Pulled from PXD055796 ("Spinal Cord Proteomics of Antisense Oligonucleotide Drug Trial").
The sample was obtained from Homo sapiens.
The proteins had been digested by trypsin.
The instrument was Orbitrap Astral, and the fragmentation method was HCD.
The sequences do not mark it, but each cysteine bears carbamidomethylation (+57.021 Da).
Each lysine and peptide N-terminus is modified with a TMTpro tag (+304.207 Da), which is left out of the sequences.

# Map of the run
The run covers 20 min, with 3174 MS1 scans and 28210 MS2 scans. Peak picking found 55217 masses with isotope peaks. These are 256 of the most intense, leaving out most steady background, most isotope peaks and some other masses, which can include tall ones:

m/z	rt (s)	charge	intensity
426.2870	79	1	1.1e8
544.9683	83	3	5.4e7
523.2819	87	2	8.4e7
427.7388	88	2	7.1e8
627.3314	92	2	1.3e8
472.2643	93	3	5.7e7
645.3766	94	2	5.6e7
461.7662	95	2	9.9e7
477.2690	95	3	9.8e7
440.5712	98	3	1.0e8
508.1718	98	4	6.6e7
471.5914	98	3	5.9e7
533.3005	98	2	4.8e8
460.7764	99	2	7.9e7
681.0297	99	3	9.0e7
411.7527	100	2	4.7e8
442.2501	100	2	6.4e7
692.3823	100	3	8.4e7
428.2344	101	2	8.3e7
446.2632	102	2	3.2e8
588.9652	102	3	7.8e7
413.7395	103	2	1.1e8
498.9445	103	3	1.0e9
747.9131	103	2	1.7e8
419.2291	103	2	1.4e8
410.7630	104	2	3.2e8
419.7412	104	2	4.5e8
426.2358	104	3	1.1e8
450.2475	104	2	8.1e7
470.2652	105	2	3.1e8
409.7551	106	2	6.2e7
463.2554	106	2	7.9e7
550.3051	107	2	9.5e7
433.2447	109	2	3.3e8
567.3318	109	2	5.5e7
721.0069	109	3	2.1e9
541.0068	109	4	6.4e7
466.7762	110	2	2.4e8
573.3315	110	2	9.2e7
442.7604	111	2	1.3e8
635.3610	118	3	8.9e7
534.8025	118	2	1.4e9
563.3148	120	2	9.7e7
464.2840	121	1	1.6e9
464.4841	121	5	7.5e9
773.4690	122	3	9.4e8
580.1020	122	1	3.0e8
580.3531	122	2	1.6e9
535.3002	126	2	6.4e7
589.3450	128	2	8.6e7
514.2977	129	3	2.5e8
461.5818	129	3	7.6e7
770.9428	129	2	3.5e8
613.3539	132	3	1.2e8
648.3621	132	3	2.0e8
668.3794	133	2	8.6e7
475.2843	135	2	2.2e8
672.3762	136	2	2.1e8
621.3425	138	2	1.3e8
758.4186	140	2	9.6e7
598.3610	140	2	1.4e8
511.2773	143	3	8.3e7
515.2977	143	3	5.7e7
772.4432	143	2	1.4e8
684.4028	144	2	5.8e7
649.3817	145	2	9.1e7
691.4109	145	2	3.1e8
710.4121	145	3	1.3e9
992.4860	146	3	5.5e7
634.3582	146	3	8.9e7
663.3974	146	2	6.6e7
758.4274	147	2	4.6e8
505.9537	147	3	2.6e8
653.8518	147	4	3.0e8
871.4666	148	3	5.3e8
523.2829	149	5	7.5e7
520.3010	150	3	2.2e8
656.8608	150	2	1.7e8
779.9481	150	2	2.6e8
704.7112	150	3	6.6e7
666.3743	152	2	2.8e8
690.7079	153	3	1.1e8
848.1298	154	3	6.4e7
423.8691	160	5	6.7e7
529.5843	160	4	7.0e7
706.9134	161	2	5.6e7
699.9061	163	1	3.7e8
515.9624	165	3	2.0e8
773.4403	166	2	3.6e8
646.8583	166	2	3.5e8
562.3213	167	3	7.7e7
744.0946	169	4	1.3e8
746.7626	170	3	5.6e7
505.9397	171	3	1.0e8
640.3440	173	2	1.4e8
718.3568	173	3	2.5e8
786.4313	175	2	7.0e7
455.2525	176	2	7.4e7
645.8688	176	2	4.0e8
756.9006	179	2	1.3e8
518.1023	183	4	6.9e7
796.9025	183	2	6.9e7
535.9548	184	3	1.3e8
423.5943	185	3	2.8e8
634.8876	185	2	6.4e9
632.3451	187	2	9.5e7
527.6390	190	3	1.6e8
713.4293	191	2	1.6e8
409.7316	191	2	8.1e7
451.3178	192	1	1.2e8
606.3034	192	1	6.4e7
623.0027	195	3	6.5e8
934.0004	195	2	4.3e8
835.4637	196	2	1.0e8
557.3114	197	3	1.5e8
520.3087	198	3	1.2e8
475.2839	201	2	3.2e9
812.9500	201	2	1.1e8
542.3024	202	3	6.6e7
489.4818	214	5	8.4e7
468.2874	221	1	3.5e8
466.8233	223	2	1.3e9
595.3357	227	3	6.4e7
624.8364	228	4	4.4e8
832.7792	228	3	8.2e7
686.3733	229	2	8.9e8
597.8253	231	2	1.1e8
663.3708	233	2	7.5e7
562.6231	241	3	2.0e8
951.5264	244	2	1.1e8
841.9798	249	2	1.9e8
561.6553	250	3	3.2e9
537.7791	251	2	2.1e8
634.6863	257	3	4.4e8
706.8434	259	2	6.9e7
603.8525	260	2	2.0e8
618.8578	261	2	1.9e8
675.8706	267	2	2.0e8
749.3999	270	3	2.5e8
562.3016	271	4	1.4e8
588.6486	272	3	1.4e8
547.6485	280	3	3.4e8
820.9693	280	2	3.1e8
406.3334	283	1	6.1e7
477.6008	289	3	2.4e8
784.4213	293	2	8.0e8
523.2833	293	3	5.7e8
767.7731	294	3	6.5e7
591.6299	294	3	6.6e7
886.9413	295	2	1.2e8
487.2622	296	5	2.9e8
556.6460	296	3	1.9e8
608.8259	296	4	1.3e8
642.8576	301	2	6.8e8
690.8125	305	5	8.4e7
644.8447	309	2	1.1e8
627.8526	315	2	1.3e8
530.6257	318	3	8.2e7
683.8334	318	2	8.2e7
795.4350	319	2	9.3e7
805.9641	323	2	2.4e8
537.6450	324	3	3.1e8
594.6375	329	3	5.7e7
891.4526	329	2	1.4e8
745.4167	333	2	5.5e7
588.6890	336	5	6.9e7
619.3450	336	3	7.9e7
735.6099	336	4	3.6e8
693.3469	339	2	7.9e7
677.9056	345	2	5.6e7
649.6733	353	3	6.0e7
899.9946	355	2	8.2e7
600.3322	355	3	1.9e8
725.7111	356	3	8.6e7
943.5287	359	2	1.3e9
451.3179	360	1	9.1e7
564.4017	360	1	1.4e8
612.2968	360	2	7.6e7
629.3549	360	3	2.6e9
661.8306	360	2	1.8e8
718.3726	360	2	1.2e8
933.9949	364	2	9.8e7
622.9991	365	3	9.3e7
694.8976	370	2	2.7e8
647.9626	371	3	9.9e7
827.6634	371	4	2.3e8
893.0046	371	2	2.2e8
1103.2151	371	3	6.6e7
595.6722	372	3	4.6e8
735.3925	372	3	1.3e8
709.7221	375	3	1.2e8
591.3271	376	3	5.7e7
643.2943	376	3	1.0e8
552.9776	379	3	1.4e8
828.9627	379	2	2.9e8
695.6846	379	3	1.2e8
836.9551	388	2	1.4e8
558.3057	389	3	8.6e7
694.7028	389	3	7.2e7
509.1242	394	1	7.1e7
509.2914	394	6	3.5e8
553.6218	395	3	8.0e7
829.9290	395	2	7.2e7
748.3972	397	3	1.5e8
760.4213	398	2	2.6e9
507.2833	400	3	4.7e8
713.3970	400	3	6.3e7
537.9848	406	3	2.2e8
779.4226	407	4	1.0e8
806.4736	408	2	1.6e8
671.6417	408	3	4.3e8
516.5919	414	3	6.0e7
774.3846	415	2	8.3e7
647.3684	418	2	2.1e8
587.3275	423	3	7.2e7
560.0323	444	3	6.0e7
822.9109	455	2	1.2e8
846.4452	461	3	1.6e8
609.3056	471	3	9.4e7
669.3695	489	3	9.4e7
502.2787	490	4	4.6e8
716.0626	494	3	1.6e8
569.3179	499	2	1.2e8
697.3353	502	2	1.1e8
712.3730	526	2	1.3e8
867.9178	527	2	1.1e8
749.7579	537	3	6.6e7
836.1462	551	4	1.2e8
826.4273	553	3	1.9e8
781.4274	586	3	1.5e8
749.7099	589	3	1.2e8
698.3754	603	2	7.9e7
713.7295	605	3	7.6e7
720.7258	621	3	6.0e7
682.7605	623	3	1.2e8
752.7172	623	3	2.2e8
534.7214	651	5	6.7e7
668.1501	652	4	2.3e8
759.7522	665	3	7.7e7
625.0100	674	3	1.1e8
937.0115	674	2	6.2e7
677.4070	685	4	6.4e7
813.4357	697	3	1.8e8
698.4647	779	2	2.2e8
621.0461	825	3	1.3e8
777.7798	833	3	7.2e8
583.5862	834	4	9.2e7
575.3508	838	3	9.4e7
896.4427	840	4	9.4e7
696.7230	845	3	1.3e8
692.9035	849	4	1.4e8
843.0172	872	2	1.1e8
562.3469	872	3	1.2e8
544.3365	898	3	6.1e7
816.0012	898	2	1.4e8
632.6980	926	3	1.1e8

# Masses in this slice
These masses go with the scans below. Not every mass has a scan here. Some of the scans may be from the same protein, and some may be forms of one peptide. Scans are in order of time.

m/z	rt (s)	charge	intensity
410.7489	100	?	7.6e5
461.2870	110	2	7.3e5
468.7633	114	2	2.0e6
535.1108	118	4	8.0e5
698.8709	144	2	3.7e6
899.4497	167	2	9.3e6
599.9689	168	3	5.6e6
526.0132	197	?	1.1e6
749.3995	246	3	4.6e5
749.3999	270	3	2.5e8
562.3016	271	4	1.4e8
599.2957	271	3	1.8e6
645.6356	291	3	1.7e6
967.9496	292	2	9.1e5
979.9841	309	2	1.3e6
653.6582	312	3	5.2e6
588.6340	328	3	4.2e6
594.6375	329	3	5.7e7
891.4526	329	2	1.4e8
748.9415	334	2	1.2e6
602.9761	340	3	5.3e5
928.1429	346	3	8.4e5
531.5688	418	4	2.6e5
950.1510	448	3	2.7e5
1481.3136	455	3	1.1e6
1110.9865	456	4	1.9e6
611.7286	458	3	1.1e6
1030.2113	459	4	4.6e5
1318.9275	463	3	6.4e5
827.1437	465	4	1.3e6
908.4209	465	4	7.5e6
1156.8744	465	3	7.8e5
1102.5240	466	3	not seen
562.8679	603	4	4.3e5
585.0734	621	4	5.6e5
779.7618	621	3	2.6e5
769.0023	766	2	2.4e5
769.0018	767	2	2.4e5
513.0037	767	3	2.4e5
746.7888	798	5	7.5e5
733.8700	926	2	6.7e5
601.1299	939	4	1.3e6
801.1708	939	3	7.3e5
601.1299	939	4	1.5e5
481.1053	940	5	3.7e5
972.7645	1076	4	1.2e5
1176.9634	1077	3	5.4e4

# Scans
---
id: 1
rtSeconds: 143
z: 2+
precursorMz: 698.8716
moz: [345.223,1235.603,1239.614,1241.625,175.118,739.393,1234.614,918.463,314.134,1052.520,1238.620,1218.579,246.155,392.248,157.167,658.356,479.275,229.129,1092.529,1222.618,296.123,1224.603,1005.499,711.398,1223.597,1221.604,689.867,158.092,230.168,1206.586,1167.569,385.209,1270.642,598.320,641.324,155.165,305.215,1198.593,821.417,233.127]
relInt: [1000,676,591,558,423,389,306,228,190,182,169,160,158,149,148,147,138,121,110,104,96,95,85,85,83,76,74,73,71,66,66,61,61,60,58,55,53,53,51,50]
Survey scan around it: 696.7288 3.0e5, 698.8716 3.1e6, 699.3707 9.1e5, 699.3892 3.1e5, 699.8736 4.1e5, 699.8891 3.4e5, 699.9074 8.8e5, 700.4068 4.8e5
Explained peaks:
- 175.118: y1+
- 246.155: y2+
- 345.223: y3+
- 658.356: y6+
- 821.417: y7+
- 918.463: y8+
- 1005.499: y9+
- 392.248: b1+
- 479.275: b2+
- 739.393: b4+
- 1052.520: b7+
- 1222.618: b9+
- 158.092: y1-NH3+
- 229.129: y2-NH3+
- 641.324: y6-NH3+
- 711.398: a4+
- 689.867: precursor-H2O++
- 296.123: internal-PTD-H2O
- 314.134: internal-PTD
- 305.215: tag ion
Likeliest peptide: SSPYPTDVAR
Confidence: near certain

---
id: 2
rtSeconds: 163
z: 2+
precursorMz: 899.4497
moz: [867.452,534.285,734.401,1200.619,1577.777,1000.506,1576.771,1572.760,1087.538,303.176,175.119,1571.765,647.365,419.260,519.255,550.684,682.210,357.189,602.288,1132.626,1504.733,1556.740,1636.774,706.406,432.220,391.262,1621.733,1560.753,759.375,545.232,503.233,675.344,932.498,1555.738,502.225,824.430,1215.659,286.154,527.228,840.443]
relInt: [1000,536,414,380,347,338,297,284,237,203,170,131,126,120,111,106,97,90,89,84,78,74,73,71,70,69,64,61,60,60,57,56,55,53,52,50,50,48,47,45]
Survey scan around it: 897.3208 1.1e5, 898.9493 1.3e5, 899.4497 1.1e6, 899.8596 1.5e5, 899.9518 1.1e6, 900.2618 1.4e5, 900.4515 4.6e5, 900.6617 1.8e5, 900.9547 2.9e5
Explained peaks:
- 175.119: y1+
- 303.176: y3+
- 432.220: y4+
- 519.255: y5+
- 419.260: b1+
- 534.285: b2+
- 647.365: b3+
- 734.401: b4+
- 932.498: b6+
- 1132.626: b8+
- 286.154: y3-NH3+
- 502.225: y5-NH3+
- 602.288: y6-CH4SO+
- 1000.506: y10-CH4SO+
- 1087.538: y11-CH4SO+
- 1200.619: y12-CH4SO+
- 1215.659: b9-CH4SO+
- 391.262: a1+
- 706.406: a4+
- 867.452: precursor-CH4SO++
Likeliest peptide: NDLSPTTVM[Oxidation]SEGAR
Confidence: near certain

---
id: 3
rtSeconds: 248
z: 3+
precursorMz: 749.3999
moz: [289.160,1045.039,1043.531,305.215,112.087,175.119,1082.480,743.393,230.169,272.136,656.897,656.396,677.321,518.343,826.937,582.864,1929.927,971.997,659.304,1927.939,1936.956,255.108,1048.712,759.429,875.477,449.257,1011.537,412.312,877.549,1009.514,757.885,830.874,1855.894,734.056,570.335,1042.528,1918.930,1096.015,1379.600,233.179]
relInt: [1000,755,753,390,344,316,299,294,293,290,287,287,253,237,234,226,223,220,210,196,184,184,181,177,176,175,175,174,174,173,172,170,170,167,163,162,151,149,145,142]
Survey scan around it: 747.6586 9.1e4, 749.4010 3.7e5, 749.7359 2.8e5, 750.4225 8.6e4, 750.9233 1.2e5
Explained peaks:
- 175.119: y1+
- 289.160: y2+
- 677.321: y6+
- 1082.480: y9+
- 518.343: b4++
- 582.864: b5++
- 656.396: b6++
- 272.136: y2-NH3+
- 659.304: y6-H2O+
- 743.393: precursor-H2O+++
- 112.087: immonium R-NH3
- 305.215: tag ion
- 656.897: b6++ isotope
Likeliest peptide: KLGQEFEETTADNR
Confidence: very likely

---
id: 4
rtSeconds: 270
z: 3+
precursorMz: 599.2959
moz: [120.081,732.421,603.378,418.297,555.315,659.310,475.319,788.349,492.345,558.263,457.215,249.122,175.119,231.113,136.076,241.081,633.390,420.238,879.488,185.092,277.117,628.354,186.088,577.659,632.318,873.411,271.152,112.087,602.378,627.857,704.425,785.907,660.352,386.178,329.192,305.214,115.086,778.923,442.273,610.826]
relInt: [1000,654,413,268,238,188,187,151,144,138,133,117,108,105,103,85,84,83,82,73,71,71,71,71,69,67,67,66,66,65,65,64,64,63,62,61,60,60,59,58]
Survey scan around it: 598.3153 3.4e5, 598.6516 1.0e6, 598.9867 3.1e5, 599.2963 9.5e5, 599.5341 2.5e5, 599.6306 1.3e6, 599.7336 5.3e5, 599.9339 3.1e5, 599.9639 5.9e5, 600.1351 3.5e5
Explained peaks:
- 175.119: y1+
- 386.178: y3+
- 457.215: y4+
- 558.263: y5+
- 659.310: y6+
- 788.349: y7+
- 418.297: b1+
- 475.319: b2+
- 603.378: b3+
- 732.421: b4+
- 879.488: b5+
- 271.152: y2-H2O+
- 704.425: a4+
- 186.088: internal-GQ
- 249.122: internal-EF-CO
- 277.117: internal-EF
- 112.087: immonium R-NH3
- 120.081: immonium F
- 305.214: tag ion
Likeliest peptide: LGQEFEETTAD[Dehydrated]NR
Confidence: likely

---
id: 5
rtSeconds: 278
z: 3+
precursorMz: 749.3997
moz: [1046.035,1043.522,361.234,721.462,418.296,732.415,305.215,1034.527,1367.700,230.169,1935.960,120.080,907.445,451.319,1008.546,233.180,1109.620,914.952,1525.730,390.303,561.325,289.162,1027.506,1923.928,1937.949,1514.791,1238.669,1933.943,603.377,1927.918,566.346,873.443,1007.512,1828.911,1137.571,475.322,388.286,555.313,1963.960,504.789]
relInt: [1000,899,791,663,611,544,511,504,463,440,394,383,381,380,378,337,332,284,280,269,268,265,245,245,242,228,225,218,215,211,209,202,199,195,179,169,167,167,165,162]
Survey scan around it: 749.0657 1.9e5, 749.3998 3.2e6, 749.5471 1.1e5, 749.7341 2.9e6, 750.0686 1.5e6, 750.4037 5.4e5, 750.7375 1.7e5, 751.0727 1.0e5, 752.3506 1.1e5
Explained peaks:
- 451.319: y1+
- 721.462: y3+
- 361.234: y3++
- 504.789: y6++
- 1109.620: y7+
- 555.313: y7++
- 1238.669: y8+
- 1367.700: y9+
- 1514.791: y10+
- 1828.911: y13+
- 914.952: y13++
- 418.296: b1+
- 475.322: b2+
- 603.377: b3+
- 732.415: b4+
- 1137.571: b7+
- 1525.730: b11+
- 390.303: a1+
- 120.080: immonium F
- 305.215: tag ion
Likeliest peptide: LGQEFEETTADNRK
Confidence: near certain

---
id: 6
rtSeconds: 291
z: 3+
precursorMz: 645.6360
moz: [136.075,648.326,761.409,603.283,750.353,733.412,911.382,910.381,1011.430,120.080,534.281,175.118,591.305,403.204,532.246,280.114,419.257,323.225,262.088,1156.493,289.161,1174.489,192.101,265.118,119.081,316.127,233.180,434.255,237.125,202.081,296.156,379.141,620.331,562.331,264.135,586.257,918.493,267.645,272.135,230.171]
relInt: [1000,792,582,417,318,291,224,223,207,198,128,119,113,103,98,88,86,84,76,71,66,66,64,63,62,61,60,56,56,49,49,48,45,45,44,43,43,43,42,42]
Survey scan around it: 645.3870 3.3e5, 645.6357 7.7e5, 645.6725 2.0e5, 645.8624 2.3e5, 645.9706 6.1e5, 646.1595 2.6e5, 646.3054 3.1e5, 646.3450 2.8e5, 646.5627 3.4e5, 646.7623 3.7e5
Explained peaks:
- 175.118: y1+
- 289.161: y2+
- 403.204: y3+
- 532.246: y4+
- 603.283: y5+
- 750.353: y6+
- 910.381: y7+
- 1011.430: y8+
- 1174.489: y9+
- 419.257: b1+
- 534.281: b2+
- 591.305: b3+
- 648.326: b4+
- 761.409: b5+
- 272.135: y2-NH3+
- 586.257: y5-NH3+
- 620.331: a4+
- 733.412: a5+
- 265.118: internal-YT
- 379.141: internal-CFA
- 120.080: immonium F
- 136.075: immonium Y
- 911.382: y7+ isotope
Likeliest peptide: NDGGIYTCFAENNR
Confidence: near certain

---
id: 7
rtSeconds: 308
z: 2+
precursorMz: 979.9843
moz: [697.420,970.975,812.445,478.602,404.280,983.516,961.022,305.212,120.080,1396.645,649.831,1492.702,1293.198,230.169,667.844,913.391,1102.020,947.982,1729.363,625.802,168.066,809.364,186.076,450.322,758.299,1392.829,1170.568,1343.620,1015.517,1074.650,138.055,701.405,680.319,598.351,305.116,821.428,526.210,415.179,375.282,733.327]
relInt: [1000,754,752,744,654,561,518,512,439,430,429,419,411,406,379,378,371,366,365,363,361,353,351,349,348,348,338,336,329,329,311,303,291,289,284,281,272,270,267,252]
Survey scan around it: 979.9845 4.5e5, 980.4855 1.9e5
Explained peaks:
- 598.351: y2+
- 404.280: b1+
- 821.428: b5+
- 697.420: y3-CH4SO+
- 812.445: y4-CH4SO+
- 1343.620: b9-H2O+
- 947.982: precursor-CH4SO++
- 970.975: precursor-H2O++
- 120.080: immonium F
- 305.212: tag ion
Likeliest peptide: VSSENFDDYM[Oxidation]K
Confidence: long shot

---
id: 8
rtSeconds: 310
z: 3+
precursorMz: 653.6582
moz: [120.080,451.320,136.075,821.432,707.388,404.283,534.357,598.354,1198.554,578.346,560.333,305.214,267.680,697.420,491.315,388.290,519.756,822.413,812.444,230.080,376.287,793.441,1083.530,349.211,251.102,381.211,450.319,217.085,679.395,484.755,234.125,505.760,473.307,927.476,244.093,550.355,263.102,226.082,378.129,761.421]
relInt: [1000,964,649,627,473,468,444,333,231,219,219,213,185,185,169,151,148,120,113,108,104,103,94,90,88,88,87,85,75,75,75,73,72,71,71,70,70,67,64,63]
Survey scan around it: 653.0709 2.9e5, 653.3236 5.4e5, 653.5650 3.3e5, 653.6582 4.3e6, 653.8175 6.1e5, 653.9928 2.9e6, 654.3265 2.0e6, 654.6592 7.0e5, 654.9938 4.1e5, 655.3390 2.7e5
Explained peaks:
- 451.320: y1+
- 598.354: y2+
- 761.421: y3+
- 381.211: y3++
- 404.283: b1+
- 491.315: b2+
- 578.346: b3+
- 707.388: b4+
- 821.432: b5+
- 1083.530: b7+
- 1198.554: b8+
- 534.357: y2-CH4SO+
- 697.420: y3-CH4SO+
- 349.211: y3-CH4SO++
- 812.444: y4-CH4SO+
- 927.476: y5-CH4SO+
- 473.307: b2-H2O+
- 560.333: b3-H2O+
- 376.287: a1+
- 550.355: a3+
- 679.395: a4+
- 793.441: a5+
- 226.082: internal-EN-H2O
- 244.093: internal-EN
- 263.102: internal-FD
- 378.129: internal-FDD
- 120.080: immonium F
- 136.075: immonium Y
- 305.214: tag ion
Likeliest peptide: VSSENFDDYM[Oxidation]K
Confidence: near certain

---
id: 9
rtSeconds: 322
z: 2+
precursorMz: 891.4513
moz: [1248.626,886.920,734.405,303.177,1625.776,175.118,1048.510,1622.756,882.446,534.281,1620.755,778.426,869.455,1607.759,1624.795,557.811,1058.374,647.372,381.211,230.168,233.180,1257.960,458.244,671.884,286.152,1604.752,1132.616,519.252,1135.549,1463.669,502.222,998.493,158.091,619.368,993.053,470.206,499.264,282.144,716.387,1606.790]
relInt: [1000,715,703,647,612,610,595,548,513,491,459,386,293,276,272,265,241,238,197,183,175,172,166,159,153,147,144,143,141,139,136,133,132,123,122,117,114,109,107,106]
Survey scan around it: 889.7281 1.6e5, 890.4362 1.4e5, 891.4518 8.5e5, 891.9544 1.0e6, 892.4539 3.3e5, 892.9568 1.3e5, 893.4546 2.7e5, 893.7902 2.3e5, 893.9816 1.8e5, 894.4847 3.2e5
Relative to scan 2, this peptide measures about 16.00 Da lighter. Recurring here: scan 2's b2+, b3+, b4+, b8+, y1+, y3+ and y5+.
Explained peaks:
- 175.118: y1+
- 303.177: y3+
- 519.252: y5+
- 1048.510: y10+
- 1135.549: y11+
- 1248.626: y12+
- 534.281: b2+
- 647.372: b3+
- 734.405: b4+
- 1132.616: b8+
- 1607.759: b13+
- 158.091: y1-NH3+
- 286.152: y3-NH3+
- 502.222: y5-NH3+
- 716.387: b4-H2O+
- 619.368: a3+
- 882.446: precursor-H2O++
Likeliest peptide: NDLSPTTVMSEGAR
Confidence: near certain

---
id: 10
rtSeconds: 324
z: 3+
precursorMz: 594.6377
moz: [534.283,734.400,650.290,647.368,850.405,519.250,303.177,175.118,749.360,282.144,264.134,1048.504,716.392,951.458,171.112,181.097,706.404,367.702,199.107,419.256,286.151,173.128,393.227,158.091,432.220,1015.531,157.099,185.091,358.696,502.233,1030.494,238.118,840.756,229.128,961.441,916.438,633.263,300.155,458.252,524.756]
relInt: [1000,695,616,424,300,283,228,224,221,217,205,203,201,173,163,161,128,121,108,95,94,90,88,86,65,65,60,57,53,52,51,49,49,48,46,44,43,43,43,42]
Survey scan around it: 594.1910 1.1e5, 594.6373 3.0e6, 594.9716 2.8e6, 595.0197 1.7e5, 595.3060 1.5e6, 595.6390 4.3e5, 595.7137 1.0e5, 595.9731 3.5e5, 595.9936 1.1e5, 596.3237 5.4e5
The same neutral mass as scan 9, in a different charge state and at about the same time. Shared peaks include that scan's b2+, b3+, b4+, y1+, y3+, y5+ and y10+.
Explained peaks:
- 175.118: y1+
- 303.177: y3+
- 432.220: y4+
- 519.250: y5+
- 650.290: y6+
- 749.360: y7+
- 850.405: y8+
- 951.458: y9+
- 1048.504: y10+
- 524.756: y10++
- 419.256: b1+
- 534.283: b2+
- 647.368: b3+
- 734.400: b4+
- 158.091: y1-NH3+
- 229.128: y2-NH3+
- 286.151: y3-NH3+
- 633.263: y6-NH3+
- 1030.494: y10-H2O+
- 716.392: b4-H2O+
- 1015.531: b7-H2O+
- 706.404: a4+
- 171.112: internal-PT-CO
- 181.097: internal-PT-H2O
- 185.091: internal-SP
- 199.107: internal-PT
- 282.144: internal-PTT-H2O
- 300.155: internal-PTT
Likeliest peptide: NDLSPTTVMSEGAR
Confidence: near certain

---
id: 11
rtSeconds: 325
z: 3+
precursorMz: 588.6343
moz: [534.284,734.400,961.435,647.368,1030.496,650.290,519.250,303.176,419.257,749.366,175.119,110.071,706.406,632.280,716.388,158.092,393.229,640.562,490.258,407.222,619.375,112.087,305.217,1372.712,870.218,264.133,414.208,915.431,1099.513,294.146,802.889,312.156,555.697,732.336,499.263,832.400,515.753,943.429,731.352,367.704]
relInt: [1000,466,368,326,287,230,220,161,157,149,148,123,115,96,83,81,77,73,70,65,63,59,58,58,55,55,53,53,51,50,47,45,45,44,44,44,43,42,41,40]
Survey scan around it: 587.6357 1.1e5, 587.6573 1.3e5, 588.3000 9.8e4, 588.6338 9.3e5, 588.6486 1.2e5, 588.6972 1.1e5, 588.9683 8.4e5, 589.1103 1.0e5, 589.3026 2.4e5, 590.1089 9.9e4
Against scan 9, this peptide measures about 18.01 Da lighter. Recurring here: scan 9's b2+, b3+, b4+, y1+, y3+ and y5+. Moved by the same mass: that scan's y10+ to 1030.496.
Explained peaks:
- 175.119: y1+
- 303.176: y3+
- 519.250: y5+
- 650.290: y6+
- 749.366: y7+
- 832.400: y8+
- 1030.496: y10+
- 515.753: y10++
- 419.257: b1+
- 534.284: b2+
- 647.368: b3+
- 734.400: b4+
- 158.092: y1-NH3+
- 414.208: y4-H2O+
- 632.280: y6-H2O+
- 731.352: y7-H2O+
- 732.336: y7-NH3+
- 915.431: y9-H2O+
- 1099.513: y11-H2O+
- 716.388: b4-H2O+
- 619.375: a3+
- 706.406: a4+
- 112.087: immonium R-NH3
Likeliest peptide: NDLSPTT[Dehydrated]VMSEGAR
Confidence: likely
Other possibilities: NDLSPT[Dehydrated]TVMSEGAR (long shot)

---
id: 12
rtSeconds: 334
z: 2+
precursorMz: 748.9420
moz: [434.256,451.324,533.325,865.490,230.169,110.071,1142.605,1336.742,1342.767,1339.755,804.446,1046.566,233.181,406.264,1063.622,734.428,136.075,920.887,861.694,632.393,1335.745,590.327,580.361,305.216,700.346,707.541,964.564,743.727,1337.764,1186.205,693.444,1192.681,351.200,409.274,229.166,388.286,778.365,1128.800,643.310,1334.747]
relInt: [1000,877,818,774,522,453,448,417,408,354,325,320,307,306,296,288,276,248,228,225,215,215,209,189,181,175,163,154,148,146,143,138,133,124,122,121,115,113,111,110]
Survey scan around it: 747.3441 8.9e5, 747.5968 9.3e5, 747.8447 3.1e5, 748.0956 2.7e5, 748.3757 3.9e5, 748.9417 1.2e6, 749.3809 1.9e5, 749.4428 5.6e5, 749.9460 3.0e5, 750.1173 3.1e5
Explained peaks:
- 451.324: y1+
- 580.361: y2+
- 693.444: y3+
- 865.490: y5+
- 964.564: y6+
- 1063.622: y7+
- 434.256: b1+
- 533.325: b2+
- 632.393: b3+
- 804.446: b5+
- 1046.566: b7+
- 406.264: a1+
- 305.216: tag ion
Likeliest peptide: EVVDGLEK
Confidence: near certain

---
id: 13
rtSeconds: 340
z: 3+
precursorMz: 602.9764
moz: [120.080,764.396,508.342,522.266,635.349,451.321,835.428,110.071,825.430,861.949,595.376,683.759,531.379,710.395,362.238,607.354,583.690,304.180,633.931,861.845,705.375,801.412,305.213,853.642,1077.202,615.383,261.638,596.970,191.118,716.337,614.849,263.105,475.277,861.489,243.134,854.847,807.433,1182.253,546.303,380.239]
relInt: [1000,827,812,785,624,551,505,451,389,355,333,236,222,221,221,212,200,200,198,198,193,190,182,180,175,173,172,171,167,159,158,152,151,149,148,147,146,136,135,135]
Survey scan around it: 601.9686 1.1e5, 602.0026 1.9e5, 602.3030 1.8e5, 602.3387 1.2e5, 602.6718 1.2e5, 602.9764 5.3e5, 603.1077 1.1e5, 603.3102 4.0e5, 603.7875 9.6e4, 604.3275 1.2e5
Explained peaks:
- 451.321: y1+
- 508.342: y2+
- 595.376: y3+
- 710.395: y4+
- 825.430: y5+
- 362.238: b1+
- 522.266: b2+
- 635.349: b3+
- 764.396: b4+
- 835.428: b5+
- 807.433: y5-H2O+
- 607.354: a3+
- 596.970: precursor-H2O+++
- 243.134: internal-IE
- 263.105: internal-FD
- 120.080: immonium F
- 305.213: tag ion
Likeliest peptide: GCIEAFDDSGK
Confidence: near certain

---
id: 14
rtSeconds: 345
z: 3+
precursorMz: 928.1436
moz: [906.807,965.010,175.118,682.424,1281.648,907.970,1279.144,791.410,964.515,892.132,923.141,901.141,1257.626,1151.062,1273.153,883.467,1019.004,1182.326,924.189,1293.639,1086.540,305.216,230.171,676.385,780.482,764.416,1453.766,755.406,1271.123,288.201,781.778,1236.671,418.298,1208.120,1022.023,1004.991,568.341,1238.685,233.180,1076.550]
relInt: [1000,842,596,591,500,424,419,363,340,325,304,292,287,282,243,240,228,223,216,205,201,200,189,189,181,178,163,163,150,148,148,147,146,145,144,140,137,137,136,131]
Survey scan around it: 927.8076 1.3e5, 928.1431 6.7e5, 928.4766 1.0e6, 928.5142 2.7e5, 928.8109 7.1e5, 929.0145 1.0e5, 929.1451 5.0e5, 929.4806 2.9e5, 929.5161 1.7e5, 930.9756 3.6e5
Explained peaks:
- 175.118: y1+
- 288.201: y2+
- 682.424: y6+
- 418.298: b1+
- 676.385: b3+
- 791.410: b4+
- 568.341: y5-NH3+
- 1238.685: y12-NH3+
- 1453.766: y14-NH3+
- 906.807: precursor-CH4SO+++
- 305.216: tag ion
Likeliest peptide: LEEDISSSM[Oxidation]TNSTAASRPPVTLR
Confidence: very likely

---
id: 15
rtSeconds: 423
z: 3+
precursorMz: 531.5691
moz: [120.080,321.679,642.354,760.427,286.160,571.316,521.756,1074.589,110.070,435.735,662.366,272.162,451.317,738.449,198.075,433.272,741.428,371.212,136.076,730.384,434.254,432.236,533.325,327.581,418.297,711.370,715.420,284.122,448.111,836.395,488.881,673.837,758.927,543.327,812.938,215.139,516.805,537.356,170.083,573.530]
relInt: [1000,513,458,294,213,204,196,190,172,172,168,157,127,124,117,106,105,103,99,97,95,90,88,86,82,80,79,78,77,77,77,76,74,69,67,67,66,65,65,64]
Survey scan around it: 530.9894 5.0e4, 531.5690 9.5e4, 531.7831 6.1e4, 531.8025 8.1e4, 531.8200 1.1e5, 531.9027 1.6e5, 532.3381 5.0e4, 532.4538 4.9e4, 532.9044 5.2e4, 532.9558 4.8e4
Explained peaks: no ion series assigned
Likeliest peptide: none found

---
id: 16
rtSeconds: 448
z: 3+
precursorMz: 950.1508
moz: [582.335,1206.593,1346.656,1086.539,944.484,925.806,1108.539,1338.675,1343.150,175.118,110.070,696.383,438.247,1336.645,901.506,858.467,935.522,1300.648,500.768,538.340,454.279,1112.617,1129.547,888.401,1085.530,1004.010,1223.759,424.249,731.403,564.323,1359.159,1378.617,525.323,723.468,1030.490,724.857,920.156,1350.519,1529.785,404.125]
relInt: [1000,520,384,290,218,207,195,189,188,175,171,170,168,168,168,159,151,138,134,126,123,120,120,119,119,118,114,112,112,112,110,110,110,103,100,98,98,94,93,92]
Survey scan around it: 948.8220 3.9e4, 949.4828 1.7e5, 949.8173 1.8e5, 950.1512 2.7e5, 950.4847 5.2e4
Explained peaks:
- 175.118: y1+
- 582.335: y6+
- 1085.530: y11+
- 438.247: b5++
- 731.403: b11++
- 1336.645: b24++
- 858.467: b5-NH3+
- 1086.539: y11+ isotope
Likeliest peptide: VADREPSFLAAQGN[Deamidated]GYAPDGPPGVR isolated at M+2
Confidence: likely

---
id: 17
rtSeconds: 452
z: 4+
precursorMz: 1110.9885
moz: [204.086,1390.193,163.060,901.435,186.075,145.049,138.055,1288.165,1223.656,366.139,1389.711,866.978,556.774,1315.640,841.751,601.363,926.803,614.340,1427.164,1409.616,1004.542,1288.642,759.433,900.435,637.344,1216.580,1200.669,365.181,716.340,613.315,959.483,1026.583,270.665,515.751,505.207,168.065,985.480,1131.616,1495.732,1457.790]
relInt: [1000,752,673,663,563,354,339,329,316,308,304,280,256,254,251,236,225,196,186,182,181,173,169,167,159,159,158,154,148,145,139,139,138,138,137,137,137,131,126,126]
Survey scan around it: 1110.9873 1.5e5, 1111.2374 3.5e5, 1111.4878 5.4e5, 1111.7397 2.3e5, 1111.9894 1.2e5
Explained peaks:
- 601.363: y5+
- 759.433: y7+
- 1004.542: y10+
- 901.435: b5+
- 1216.580: y12-NH3+
- 1315.640: y13-NH3+
- 138.055: HexNAc fragment
- 168.065: HexNAc-2H2O
- 186.075: HexNAc-H2O
- 204.086: HexNAc
- 366.139: HexHexNAc
- 926.803: Y1+++
- 1288.165: Y0++
- 1389.711: Y1++
Likeliest peptide: YTCTAQTIVDN[Glycan:HexNAc2Hex9]SSASADLVVR isolated at M+1
Confidence: very likely

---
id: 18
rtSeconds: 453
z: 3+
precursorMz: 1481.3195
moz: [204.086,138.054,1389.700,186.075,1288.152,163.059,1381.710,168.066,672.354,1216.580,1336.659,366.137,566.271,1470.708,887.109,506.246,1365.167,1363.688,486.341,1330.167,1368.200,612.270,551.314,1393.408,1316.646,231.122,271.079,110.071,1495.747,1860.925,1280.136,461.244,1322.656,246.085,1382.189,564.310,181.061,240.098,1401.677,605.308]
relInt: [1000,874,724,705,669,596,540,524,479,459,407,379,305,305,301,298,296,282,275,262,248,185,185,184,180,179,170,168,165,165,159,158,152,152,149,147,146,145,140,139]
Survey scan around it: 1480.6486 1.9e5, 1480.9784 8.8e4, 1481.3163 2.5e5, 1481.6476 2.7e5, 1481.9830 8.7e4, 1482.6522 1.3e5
Explained peaks: no ion series assigned
Likeliest peptide: no reliable match

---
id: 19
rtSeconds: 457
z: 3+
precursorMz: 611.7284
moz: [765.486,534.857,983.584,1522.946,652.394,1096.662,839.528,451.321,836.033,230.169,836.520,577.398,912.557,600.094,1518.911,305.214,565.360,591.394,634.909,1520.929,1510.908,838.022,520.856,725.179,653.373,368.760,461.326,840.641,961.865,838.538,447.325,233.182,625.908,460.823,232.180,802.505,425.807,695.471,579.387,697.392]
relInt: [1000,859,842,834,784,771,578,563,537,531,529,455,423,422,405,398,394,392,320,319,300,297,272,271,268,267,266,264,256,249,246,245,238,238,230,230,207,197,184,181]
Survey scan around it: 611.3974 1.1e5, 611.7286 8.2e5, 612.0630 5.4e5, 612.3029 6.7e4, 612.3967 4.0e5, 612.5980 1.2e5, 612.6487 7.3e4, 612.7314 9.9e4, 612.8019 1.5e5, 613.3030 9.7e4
Explained peaks:
- 451.321: y1+
- 565.360: y3+
- 652.394: y4+
- 765.486: y5+
- 912.557: y6+
- 983.584: y7+
- 1096.662: y8+
- 425.807: b2++
- 461.326: b3++
- 534.857: b4++
- 591.394: b5++
- 634.909: b6++
- 625.908: b6-H2O++
- 305.214: tag ion
Likeliest peptide: KLAFLSGGK
Confidence: near certain

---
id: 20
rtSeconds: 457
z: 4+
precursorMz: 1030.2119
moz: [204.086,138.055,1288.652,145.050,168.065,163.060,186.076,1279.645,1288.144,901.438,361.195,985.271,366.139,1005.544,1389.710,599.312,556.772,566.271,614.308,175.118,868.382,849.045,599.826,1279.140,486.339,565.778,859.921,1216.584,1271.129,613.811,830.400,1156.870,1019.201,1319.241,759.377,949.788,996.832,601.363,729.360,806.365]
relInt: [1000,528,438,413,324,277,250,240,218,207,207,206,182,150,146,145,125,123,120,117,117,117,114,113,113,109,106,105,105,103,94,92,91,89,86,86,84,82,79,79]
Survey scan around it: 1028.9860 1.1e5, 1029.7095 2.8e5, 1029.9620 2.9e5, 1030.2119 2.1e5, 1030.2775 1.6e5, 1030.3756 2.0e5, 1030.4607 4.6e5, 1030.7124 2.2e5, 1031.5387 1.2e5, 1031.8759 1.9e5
Explained peaks: no ion series assigned
Likeliest peptide: not identified

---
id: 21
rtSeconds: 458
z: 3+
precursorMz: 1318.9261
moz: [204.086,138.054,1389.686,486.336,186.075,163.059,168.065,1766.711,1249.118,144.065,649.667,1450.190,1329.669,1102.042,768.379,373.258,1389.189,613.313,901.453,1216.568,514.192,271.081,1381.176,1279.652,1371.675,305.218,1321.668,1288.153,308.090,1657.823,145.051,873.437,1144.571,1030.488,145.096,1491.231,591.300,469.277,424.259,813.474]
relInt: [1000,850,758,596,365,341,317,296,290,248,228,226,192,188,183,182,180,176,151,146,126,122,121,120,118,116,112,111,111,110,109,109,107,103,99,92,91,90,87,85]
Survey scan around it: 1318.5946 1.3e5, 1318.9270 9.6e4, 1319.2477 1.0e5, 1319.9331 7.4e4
Explained peaks: no ion series assigned
Likeliest peptide: no peptide assigned

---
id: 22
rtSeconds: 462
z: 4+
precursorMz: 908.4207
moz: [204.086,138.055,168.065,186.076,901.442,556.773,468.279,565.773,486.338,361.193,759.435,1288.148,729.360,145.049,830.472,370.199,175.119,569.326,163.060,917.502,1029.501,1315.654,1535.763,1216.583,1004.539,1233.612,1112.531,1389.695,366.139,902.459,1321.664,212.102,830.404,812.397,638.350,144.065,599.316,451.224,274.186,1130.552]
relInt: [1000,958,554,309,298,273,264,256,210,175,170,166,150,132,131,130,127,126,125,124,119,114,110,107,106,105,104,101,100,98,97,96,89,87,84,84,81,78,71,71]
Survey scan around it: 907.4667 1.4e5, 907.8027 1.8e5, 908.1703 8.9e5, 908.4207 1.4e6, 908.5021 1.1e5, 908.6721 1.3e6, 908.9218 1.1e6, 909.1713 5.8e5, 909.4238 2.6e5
Explained peaks:
- 175.119: y1+
- 274.186: y2+
- 486.338: y4+
- 759.435: y7+
- 830.472: y8+
- 917.502: y9+
- 1004.539: y10+
- 1233.612: y12+
- 468.279: b1+
- 569.326: b2+
- 729.360: b3+
- 830.404: b4+
- 901.442: b5+
- 1029.501: b6+
- 1130.552: b7+
- 1216.583: y12-NH3+
- 1315.654: y13-NH3+
- 812.397: b4-H2O+
- 1112.531: b7-H2O+
- 138.055: HexNAc fragment
- 144.065: HexNAc fragment
- 168.065: HexNAc-2H2O
- 186.076: HexNAc-H2O
- 204.086: HexNAc
- 366.139: HexHexNAc
- 1288.148: Y0++
- 1389.695: Y1++
Likeliest peptide: YTCTAQTIVDN[Glycan:HexNAc2Hex4]SSASADLVVR isolated at M+1
Confidence: very likely

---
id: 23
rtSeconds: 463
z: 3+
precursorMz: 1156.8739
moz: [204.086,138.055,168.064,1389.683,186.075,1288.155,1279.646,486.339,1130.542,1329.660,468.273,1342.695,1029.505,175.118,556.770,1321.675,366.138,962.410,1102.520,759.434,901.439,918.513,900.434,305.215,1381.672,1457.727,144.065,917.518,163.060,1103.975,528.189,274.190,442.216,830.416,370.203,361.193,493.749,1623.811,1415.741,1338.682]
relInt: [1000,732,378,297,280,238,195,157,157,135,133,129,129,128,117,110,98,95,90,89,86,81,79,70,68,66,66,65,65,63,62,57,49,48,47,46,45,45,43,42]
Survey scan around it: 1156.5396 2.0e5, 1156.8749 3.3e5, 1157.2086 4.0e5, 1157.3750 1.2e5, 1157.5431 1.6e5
Explained peaks:
- 175.118: y1+
- 274.190: y2+
- 486.339: y4+
- 759.434: y7+
- 468.273: b1+
- 901.439: b5+
- 1029.505: b6+
- 1130.542: b7+
- 1342.695: b9+
- 1457.727: b10+
- 138.055: HexNAc fragment
- 144.065: HexNAc fragment
- 168.064: HexNAc-2H2O
- 186.075: HexNAc-H2O
- 204.086: HexNAc
- 366.138: HexHexNAc
- 528.189: Hex2HexNAc
- 1102.520: Y4+++
- 1288.155: Y0++
- 1389.683: Y1++
- 305.215: tag ion
Likeliest peptide: YTCTAQTIVDN[Glycan:HexNAc2Hex3]SSASADLVVR isolated at M+1
Confidence: very likely

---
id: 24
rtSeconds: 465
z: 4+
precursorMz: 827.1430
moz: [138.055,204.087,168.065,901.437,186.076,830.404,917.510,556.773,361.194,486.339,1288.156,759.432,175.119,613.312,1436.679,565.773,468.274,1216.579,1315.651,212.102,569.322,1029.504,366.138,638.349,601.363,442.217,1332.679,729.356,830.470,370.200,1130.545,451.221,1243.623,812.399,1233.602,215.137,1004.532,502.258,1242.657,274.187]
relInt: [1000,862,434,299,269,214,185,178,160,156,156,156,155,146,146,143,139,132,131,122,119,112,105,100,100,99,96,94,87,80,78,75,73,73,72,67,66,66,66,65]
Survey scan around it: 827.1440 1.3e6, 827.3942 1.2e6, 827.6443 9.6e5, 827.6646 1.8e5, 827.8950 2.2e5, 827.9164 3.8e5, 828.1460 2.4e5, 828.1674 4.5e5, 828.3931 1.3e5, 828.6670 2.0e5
Explained peaks: no ion series assigned
Likeliest peptide: not identified

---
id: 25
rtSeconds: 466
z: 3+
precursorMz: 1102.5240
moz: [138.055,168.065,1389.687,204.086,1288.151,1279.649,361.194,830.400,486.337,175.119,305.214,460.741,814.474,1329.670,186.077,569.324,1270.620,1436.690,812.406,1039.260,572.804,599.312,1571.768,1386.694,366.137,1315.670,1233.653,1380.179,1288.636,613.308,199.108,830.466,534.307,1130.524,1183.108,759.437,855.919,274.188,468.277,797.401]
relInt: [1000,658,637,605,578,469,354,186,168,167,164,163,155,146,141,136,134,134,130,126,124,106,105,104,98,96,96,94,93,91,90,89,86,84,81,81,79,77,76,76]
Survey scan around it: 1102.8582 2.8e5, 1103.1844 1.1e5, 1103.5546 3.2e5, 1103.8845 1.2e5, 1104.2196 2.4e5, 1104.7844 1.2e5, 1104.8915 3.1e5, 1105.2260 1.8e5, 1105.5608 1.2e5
Explained peaks:
- 175.119: y1+
- 274.188: y2+
- 486.337: y4+
- 759.437: y7+
- 830.466: y8+
- 468.277: b1+
- 569.324: b2+
- 830.400: b4+
- 1571.768: b11+
- 1315.670: y13-NH3+
- 812.406: b4-H2O+
- 138.055: HexNAc fragment
- 168.065: HexNAc-2H2O
- 186.077: HexNAc-H2O
- 204.086: HexNAc
- 366.137: HexHexNAc
- 1288.151: Y0++
- 1389.687: Y1++
- 305.214: tag ion
Likeliest peptide: YTCTAQTIVDN[Glycan:HexNAc2Hex2]SSASADLVVR
Confidence: very likely

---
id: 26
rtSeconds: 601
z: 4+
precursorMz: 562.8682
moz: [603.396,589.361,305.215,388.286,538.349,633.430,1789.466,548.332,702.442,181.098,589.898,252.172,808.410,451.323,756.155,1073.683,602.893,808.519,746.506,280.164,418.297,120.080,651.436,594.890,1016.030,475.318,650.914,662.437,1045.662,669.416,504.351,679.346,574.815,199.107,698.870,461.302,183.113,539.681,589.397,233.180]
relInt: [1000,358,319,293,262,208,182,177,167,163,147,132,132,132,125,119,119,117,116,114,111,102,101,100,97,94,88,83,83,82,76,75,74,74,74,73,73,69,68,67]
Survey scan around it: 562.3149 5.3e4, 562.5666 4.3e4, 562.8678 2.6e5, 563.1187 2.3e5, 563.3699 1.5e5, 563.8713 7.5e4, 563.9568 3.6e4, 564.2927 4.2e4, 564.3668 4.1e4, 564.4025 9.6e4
Explained peaks:
- 451.323: y1+
- 538.349: y2+
- 651.436: y3+
- 418.297: b1+
- 475.318: b2+
- 589.361: b3+
- 702.442: b4+
- 603.396: b6++
- 633.430: y3-H2O+
- 746.506: y4-H2O+
- 594.890: b6-NH3++
- 181.098: internal-PT[Dehydrated]
- 183.113: internal-T[Dehydrated]V
- 280.164: internal-PT[Dehydrated]V
- 305.215: tag ion
Likeliest peptide: LGNLAKPT[Dehydrated]VIISK
Confidence: long shot
Other possibilities: LGNLAKPTVIIS[Dehydrated]K (long shot)

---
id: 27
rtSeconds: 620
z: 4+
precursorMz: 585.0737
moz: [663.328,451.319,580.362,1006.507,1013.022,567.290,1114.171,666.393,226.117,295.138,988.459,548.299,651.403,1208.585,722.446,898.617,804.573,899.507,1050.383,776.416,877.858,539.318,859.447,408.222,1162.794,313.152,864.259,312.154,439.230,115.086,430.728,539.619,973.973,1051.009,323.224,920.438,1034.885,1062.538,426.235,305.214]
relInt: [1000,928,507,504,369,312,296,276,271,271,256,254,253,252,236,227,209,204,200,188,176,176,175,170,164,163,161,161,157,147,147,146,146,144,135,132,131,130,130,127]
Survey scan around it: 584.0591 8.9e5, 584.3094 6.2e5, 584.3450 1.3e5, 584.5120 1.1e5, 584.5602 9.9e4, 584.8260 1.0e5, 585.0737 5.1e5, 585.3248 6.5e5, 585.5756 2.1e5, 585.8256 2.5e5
Explained peaks:
- 451.319: y1+
- 580.362: y2+
- 651.403: y3+
- 722.446: y4+
- 666.393: y10++
- 548.299: b2+
- 663.328: b3+
- 776.416: b4+
- 1006.507: b6+
- 859.447: b5-H2O+
- 226.117: internal-PQ
- 295.138: internal-PQS-H2O
- 313.152: internal-PQS
- 426.235: internal-PQSI
- 539.318: internal-PQSIL
- 305.214: tag ion
Likeliest peptide: NEDITEPQSILAAAEK
Confidence: near certain

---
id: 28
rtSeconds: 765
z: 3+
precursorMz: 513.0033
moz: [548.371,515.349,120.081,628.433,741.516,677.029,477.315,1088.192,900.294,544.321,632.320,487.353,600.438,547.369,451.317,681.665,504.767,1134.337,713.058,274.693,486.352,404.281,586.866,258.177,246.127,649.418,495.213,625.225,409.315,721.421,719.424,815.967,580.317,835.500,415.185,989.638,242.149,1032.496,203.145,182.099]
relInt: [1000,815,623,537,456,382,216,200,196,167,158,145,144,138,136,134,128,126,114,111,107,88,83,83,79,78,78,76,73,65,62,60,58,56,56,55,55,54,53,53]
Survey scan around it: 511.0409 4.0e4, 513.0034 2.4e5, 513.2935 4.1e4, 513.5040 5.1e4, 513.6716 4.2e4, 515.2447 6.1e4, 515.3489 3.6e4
Explained peaks:
- 451.317: y1+
- 548.371: y2+
- 649.418: y3+
- 515.349: b2+
- 628.433: b3+
- 741.516: b4+
- 989.638: b6+
- 487.353: a2+
- 600.438: a3+
- 120.081: immonium F
Likeliest peptide: PLIIFTPK
Confidence: near certain

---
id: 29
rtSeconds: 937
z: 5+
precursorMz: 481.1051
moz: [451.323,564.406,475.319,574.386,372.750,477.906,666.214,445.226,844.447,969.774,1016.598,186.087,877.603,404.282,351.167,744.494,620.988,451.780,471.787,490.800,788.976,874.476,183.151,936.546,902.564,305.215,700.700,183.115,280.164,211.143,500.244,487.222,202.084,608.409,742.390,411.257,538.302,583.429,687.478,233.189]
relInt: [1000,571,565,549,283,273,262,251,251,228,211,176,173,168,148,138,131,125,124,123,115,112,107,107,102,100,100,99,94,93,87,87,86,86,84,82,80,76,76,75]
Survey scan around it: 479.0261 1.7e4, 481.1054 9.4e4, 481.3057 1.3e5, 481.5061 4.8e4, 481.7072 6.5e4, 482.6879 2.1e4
Explained peaks:
- 451.323: y1+
- 564.406: y2+
- 877.603: y5+
- 608.409: y8++
- 404.282: b1+
- 475.319: b2+
- 574.386: b3+
- 687.478: b4+
- 744.494: b5+
- 902.564: b7+
- 1016.598: b9+
- 183.151: internal-PL-CO
- 186.087: internal-GQ
- 202.084: internal-SGG
- 211.143: internal-PL
- 411.257: internal-PLSL
- 305.215: tag ion
Likeliest peptide: VAVLGASGGIGQPLSLLLK
Confidence: near certain

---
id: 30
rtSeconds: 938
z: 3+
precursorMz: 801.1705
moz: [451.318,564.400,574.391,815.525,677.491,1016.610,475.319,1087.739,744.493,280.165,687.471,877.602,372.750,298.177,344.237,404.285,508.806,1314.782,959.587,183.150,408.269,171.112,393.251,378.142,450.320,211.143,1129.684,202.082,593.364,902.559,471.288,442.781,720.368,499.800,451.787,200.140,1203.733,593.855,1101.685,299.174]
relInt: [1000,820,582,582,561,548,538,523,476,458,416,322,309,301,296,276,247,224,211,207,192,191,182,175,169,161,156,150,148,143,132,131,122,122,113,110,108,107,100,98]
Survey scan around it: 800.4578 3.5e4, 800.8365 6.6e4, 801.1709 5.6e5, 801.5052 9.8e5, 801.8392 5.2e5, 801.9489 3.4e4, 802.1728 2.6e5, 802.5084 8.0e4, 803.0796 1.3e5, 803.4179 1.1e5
The same neutral mass as scan 29, at another charge and at about the same time. Recurring here: scan 29's b3+, b4+, b5+, b7+, b9+, y1+, y2+ and y5+.
Explained peaks:
- 451.318: y1+
- 564.400: y2+
- 677.491: y3+
- 877.602: y5+
- 1087.739: y7+
- 404.285: b1+
- 475.319: b2+
- 574.391: b3+
- 687.471: b4+
- 744.493: b5+
- 815.525: b6+
- 902.559: b7+
- 959.587: b8+
- 1016.610: b9+
- 1129.684: b10+
- 1314.782: b12+
- 171.112: internal-AV
- 183.150: internal-PL-CO
- 202.082: internal-SGG
- 211.143: internal-PL
- 280.165: internal-PLS-H2O
- 298.177: internal-PLS
Likeliest peptide: VAVLGASGGIGQPLSLLLK
Confidence: near certain

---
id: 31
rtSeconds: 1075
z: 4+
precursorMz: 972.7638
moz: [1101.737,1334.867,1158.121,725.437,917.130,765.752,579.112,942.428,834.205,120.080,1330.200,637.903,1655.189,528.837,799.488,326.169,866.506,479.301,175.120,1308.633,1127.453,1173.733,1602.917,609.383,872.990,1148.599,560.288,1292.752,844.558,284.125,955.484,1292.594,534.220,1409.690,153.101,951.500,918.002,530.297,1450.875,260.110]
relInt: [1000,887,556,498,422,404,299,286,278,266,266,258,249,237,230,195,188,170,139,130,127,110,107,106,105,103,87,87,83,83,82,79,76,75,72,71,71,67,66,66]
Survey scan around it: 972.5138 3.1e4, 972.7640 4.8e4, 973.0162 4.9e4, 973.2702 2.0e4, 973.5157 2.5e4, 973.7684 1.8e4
Explained peaks:
- 175.120: y1+
- 1148.599: y10+
- 1308.633: y11+
- 479.301: b3++
- 528.837: b4++
- 725.437: b7++
- 1158.121: b14-H2O++
- 326.169: internal-PLD
- 120.080: immonium F
Likeliest peptide: GKYVVFFFYPLDFTFVCPTEIIAFSDR isolated at M+1
Confidence: toss-up

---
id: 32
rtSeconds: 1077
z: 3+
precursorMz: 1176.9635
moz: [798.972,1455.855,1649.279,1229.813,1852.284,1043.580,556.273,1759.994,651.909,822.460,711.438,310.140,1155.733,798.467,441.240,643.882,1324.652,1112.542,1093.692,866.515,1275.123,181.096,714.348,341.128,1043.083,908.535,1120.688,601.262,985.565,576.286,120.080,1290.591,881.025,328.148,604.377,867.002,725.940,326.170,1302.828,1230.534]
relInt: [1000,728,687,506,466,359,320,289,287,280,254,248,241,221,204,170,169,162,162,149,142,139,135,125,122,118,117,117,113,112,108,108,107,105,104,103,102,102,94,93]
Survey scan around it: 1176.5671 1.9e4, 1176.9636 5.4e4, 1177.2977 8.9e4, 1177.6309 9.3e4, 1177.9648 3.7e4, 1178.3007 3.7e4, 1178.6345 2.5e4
Explained peaks:
- 1155.733: b5+
- 651.909: b6++
- 798.972: b8++
- 1759.994: b9+
- 985.565: b11++
- 1043.083: b12++
- 310.140: internal-PTE-H2O
- 326.170: internal-PLD
- 328.148: internal-PTE
- 120.080: immonium F
Likeliest peptide: GKYVVFFFYPLDFTFVCPTEIIAF
Confidence: very likely

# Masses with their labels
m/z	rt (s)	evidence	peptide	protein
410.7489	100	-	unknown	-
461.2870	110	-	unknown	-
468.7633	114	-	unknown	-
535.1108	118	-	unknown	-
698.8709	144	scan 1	SSPYPTDVAR	OGDH (or a close relative)
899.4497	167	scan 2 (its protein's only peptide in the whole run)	NDLSPTTVM[Oxidation]SEGAR	BLVRB (rests on one peptide)
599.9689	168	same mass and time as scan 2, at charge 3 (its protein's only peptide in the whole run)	NDLSPTTVM[Oxidation]SEGAR	BLVRB (rests on one peptide)
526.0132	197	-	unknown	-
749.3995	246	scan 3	KLGQEFEETTADNR	PMP2
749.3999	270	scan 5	LGQEFEETTADNRK	PMP2
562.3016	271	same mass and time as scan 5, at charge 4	LGQEFEETTADNRK	PMP2
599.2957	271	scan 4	LGQEFEETTAD[Dehydrated]NR (uncertain)	PMP2, if the peptide is right
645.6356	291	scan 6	NDGGIYTCFAENNR	CNTN1
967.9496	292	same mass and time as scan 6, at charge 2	NDGGIYTCFAENNR	CNTN1
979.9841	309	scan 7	VSSENFDDYM[Oxidation]K (only a guess)	PMP2 (or a close relative), if the peptide is right
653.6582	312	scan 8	VSSENFDDYM[Oxidation]K	PMP2 (or a close relative)
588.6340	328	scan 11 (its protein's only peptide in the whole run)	NDLSPTT[Dehydrated]VMSEGAR (site uncertain)	BLVRB (rests on one peptide)
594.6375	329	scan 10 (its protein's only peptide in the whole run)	NDLSPTTVMSEGAR	BLVRB (rests on one peptide)
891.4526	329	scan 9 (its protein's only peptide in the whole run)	NDLSPTTVMSEGAR	BLVRB (rests on one peptide)
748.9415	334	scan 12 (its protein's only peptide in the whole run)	EVVDGLEK	COMT (rests on one peptide)
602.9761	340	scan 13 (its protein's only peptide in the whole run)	GCIEAFDDSGK	RASGRP2 (rests on one peptide)
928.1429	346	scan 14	LEEDISSSM[Oxidation]TNSTAASRPPVTLR	PCBP2
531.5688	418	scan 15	unknown	-
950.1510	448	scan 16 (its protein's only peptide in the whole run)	VADREPSFLAAQGN[Deamidated]GYAPDGPPGVR isolated at M+2 (uncertain)	ARHGAP39, if the peptide is right (rests on one peptide)
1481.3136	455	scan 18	unknown	-
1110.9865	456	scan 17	YTCTAQTIVDN[Glycan:HexNAc2Hex9]SSASADLVVR isolated at M+1	CNTN1
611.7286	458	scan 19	KLAFLSGGK	SESTD1
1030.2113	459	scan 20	unknown	-
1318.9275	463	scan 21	unknown	-
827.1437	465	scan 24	unknown	-
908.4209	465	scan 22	YTCTAQTIVDN[Glycan:HexNAc2Hex4]SSASADLVVR isolated at M+1	CNTN1
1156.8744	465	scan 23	YTCTAQTIVDN[Glycan:HexNAc2Hex3]SSASADLVVR isolated at M+1	CNTN1
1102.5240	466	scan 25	YTCTAQTIVDN[Glycan:HexNAc2Hex2]SSASADLVVR	CNTN1
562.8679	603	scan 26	LGNLAKPT[Dehydrated]VIISK (only a guess)	PMP2, if the peptide is right
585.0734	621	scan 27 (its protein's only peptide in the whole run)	NEDITEPQSILAAAEK	GSTK1 (rests on one peptide)
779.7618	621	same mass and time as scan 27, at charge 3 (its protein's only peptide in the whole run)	NEDITEPQSILAAAEK	GSTK1 (rests on one peptide)
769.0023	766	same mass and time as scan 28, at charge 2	PLIIFTPK	OGDH (or a close relative)
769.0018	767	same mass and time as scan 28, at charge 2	PLIIFTPK	OGDH (or a close relative)
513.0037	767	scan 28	PLIIFTPK	OGDH (or a close relative)
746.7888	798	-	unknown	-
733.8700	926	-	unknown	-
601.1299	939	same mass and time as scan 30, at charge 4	VAVLGASGGIGQPLSLLLK	MDH2
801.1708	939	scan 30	VAVLGASGGIGQPLSLLLK	MDH2
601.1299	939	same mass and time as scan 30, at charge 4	VAVLGASGGIGQPLSLLLK	MDH2
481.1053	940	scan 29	VAVLGASGGIGQPLSLLLK	MDH2
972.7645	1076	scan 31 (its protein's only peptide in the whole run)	GKYVVFFFYPLDFTFVCPTEIIAFSDR isolated at M+1 (uncertain)	PRDX1, if the peptide is right (rests on one peptide)
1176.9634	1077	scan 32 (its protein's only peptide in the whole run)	GKYVVFFFYPLDFTFVCPTEIIAF	PRDX1 (rests on one peptide)

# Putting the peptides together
- Scans 1 and 28: 2 peptides of 2-oxoglutarate dehydrogenase complex component E1 (OGDH, Q02218). These scans cover residues 457-466 and 853-860 of its 1023 residues. Each could also come from a close relative.
- Scans 3, 5 and 8: 3 peptides of Myelin P2 protein (PMP2, P02689). These scans cover residues 12-22 and 66-80 of its 132 residues. 1 of the peptides could also come from a close relative. Scans 4, 7 and 26 may belong here too.
- Scans 6, 17, 22, 23 and 25: 2 peptides of Contactin-1 (CNTN1, Q12860). These scans cover residues 477-490 and 581-601 of its 1018 residues.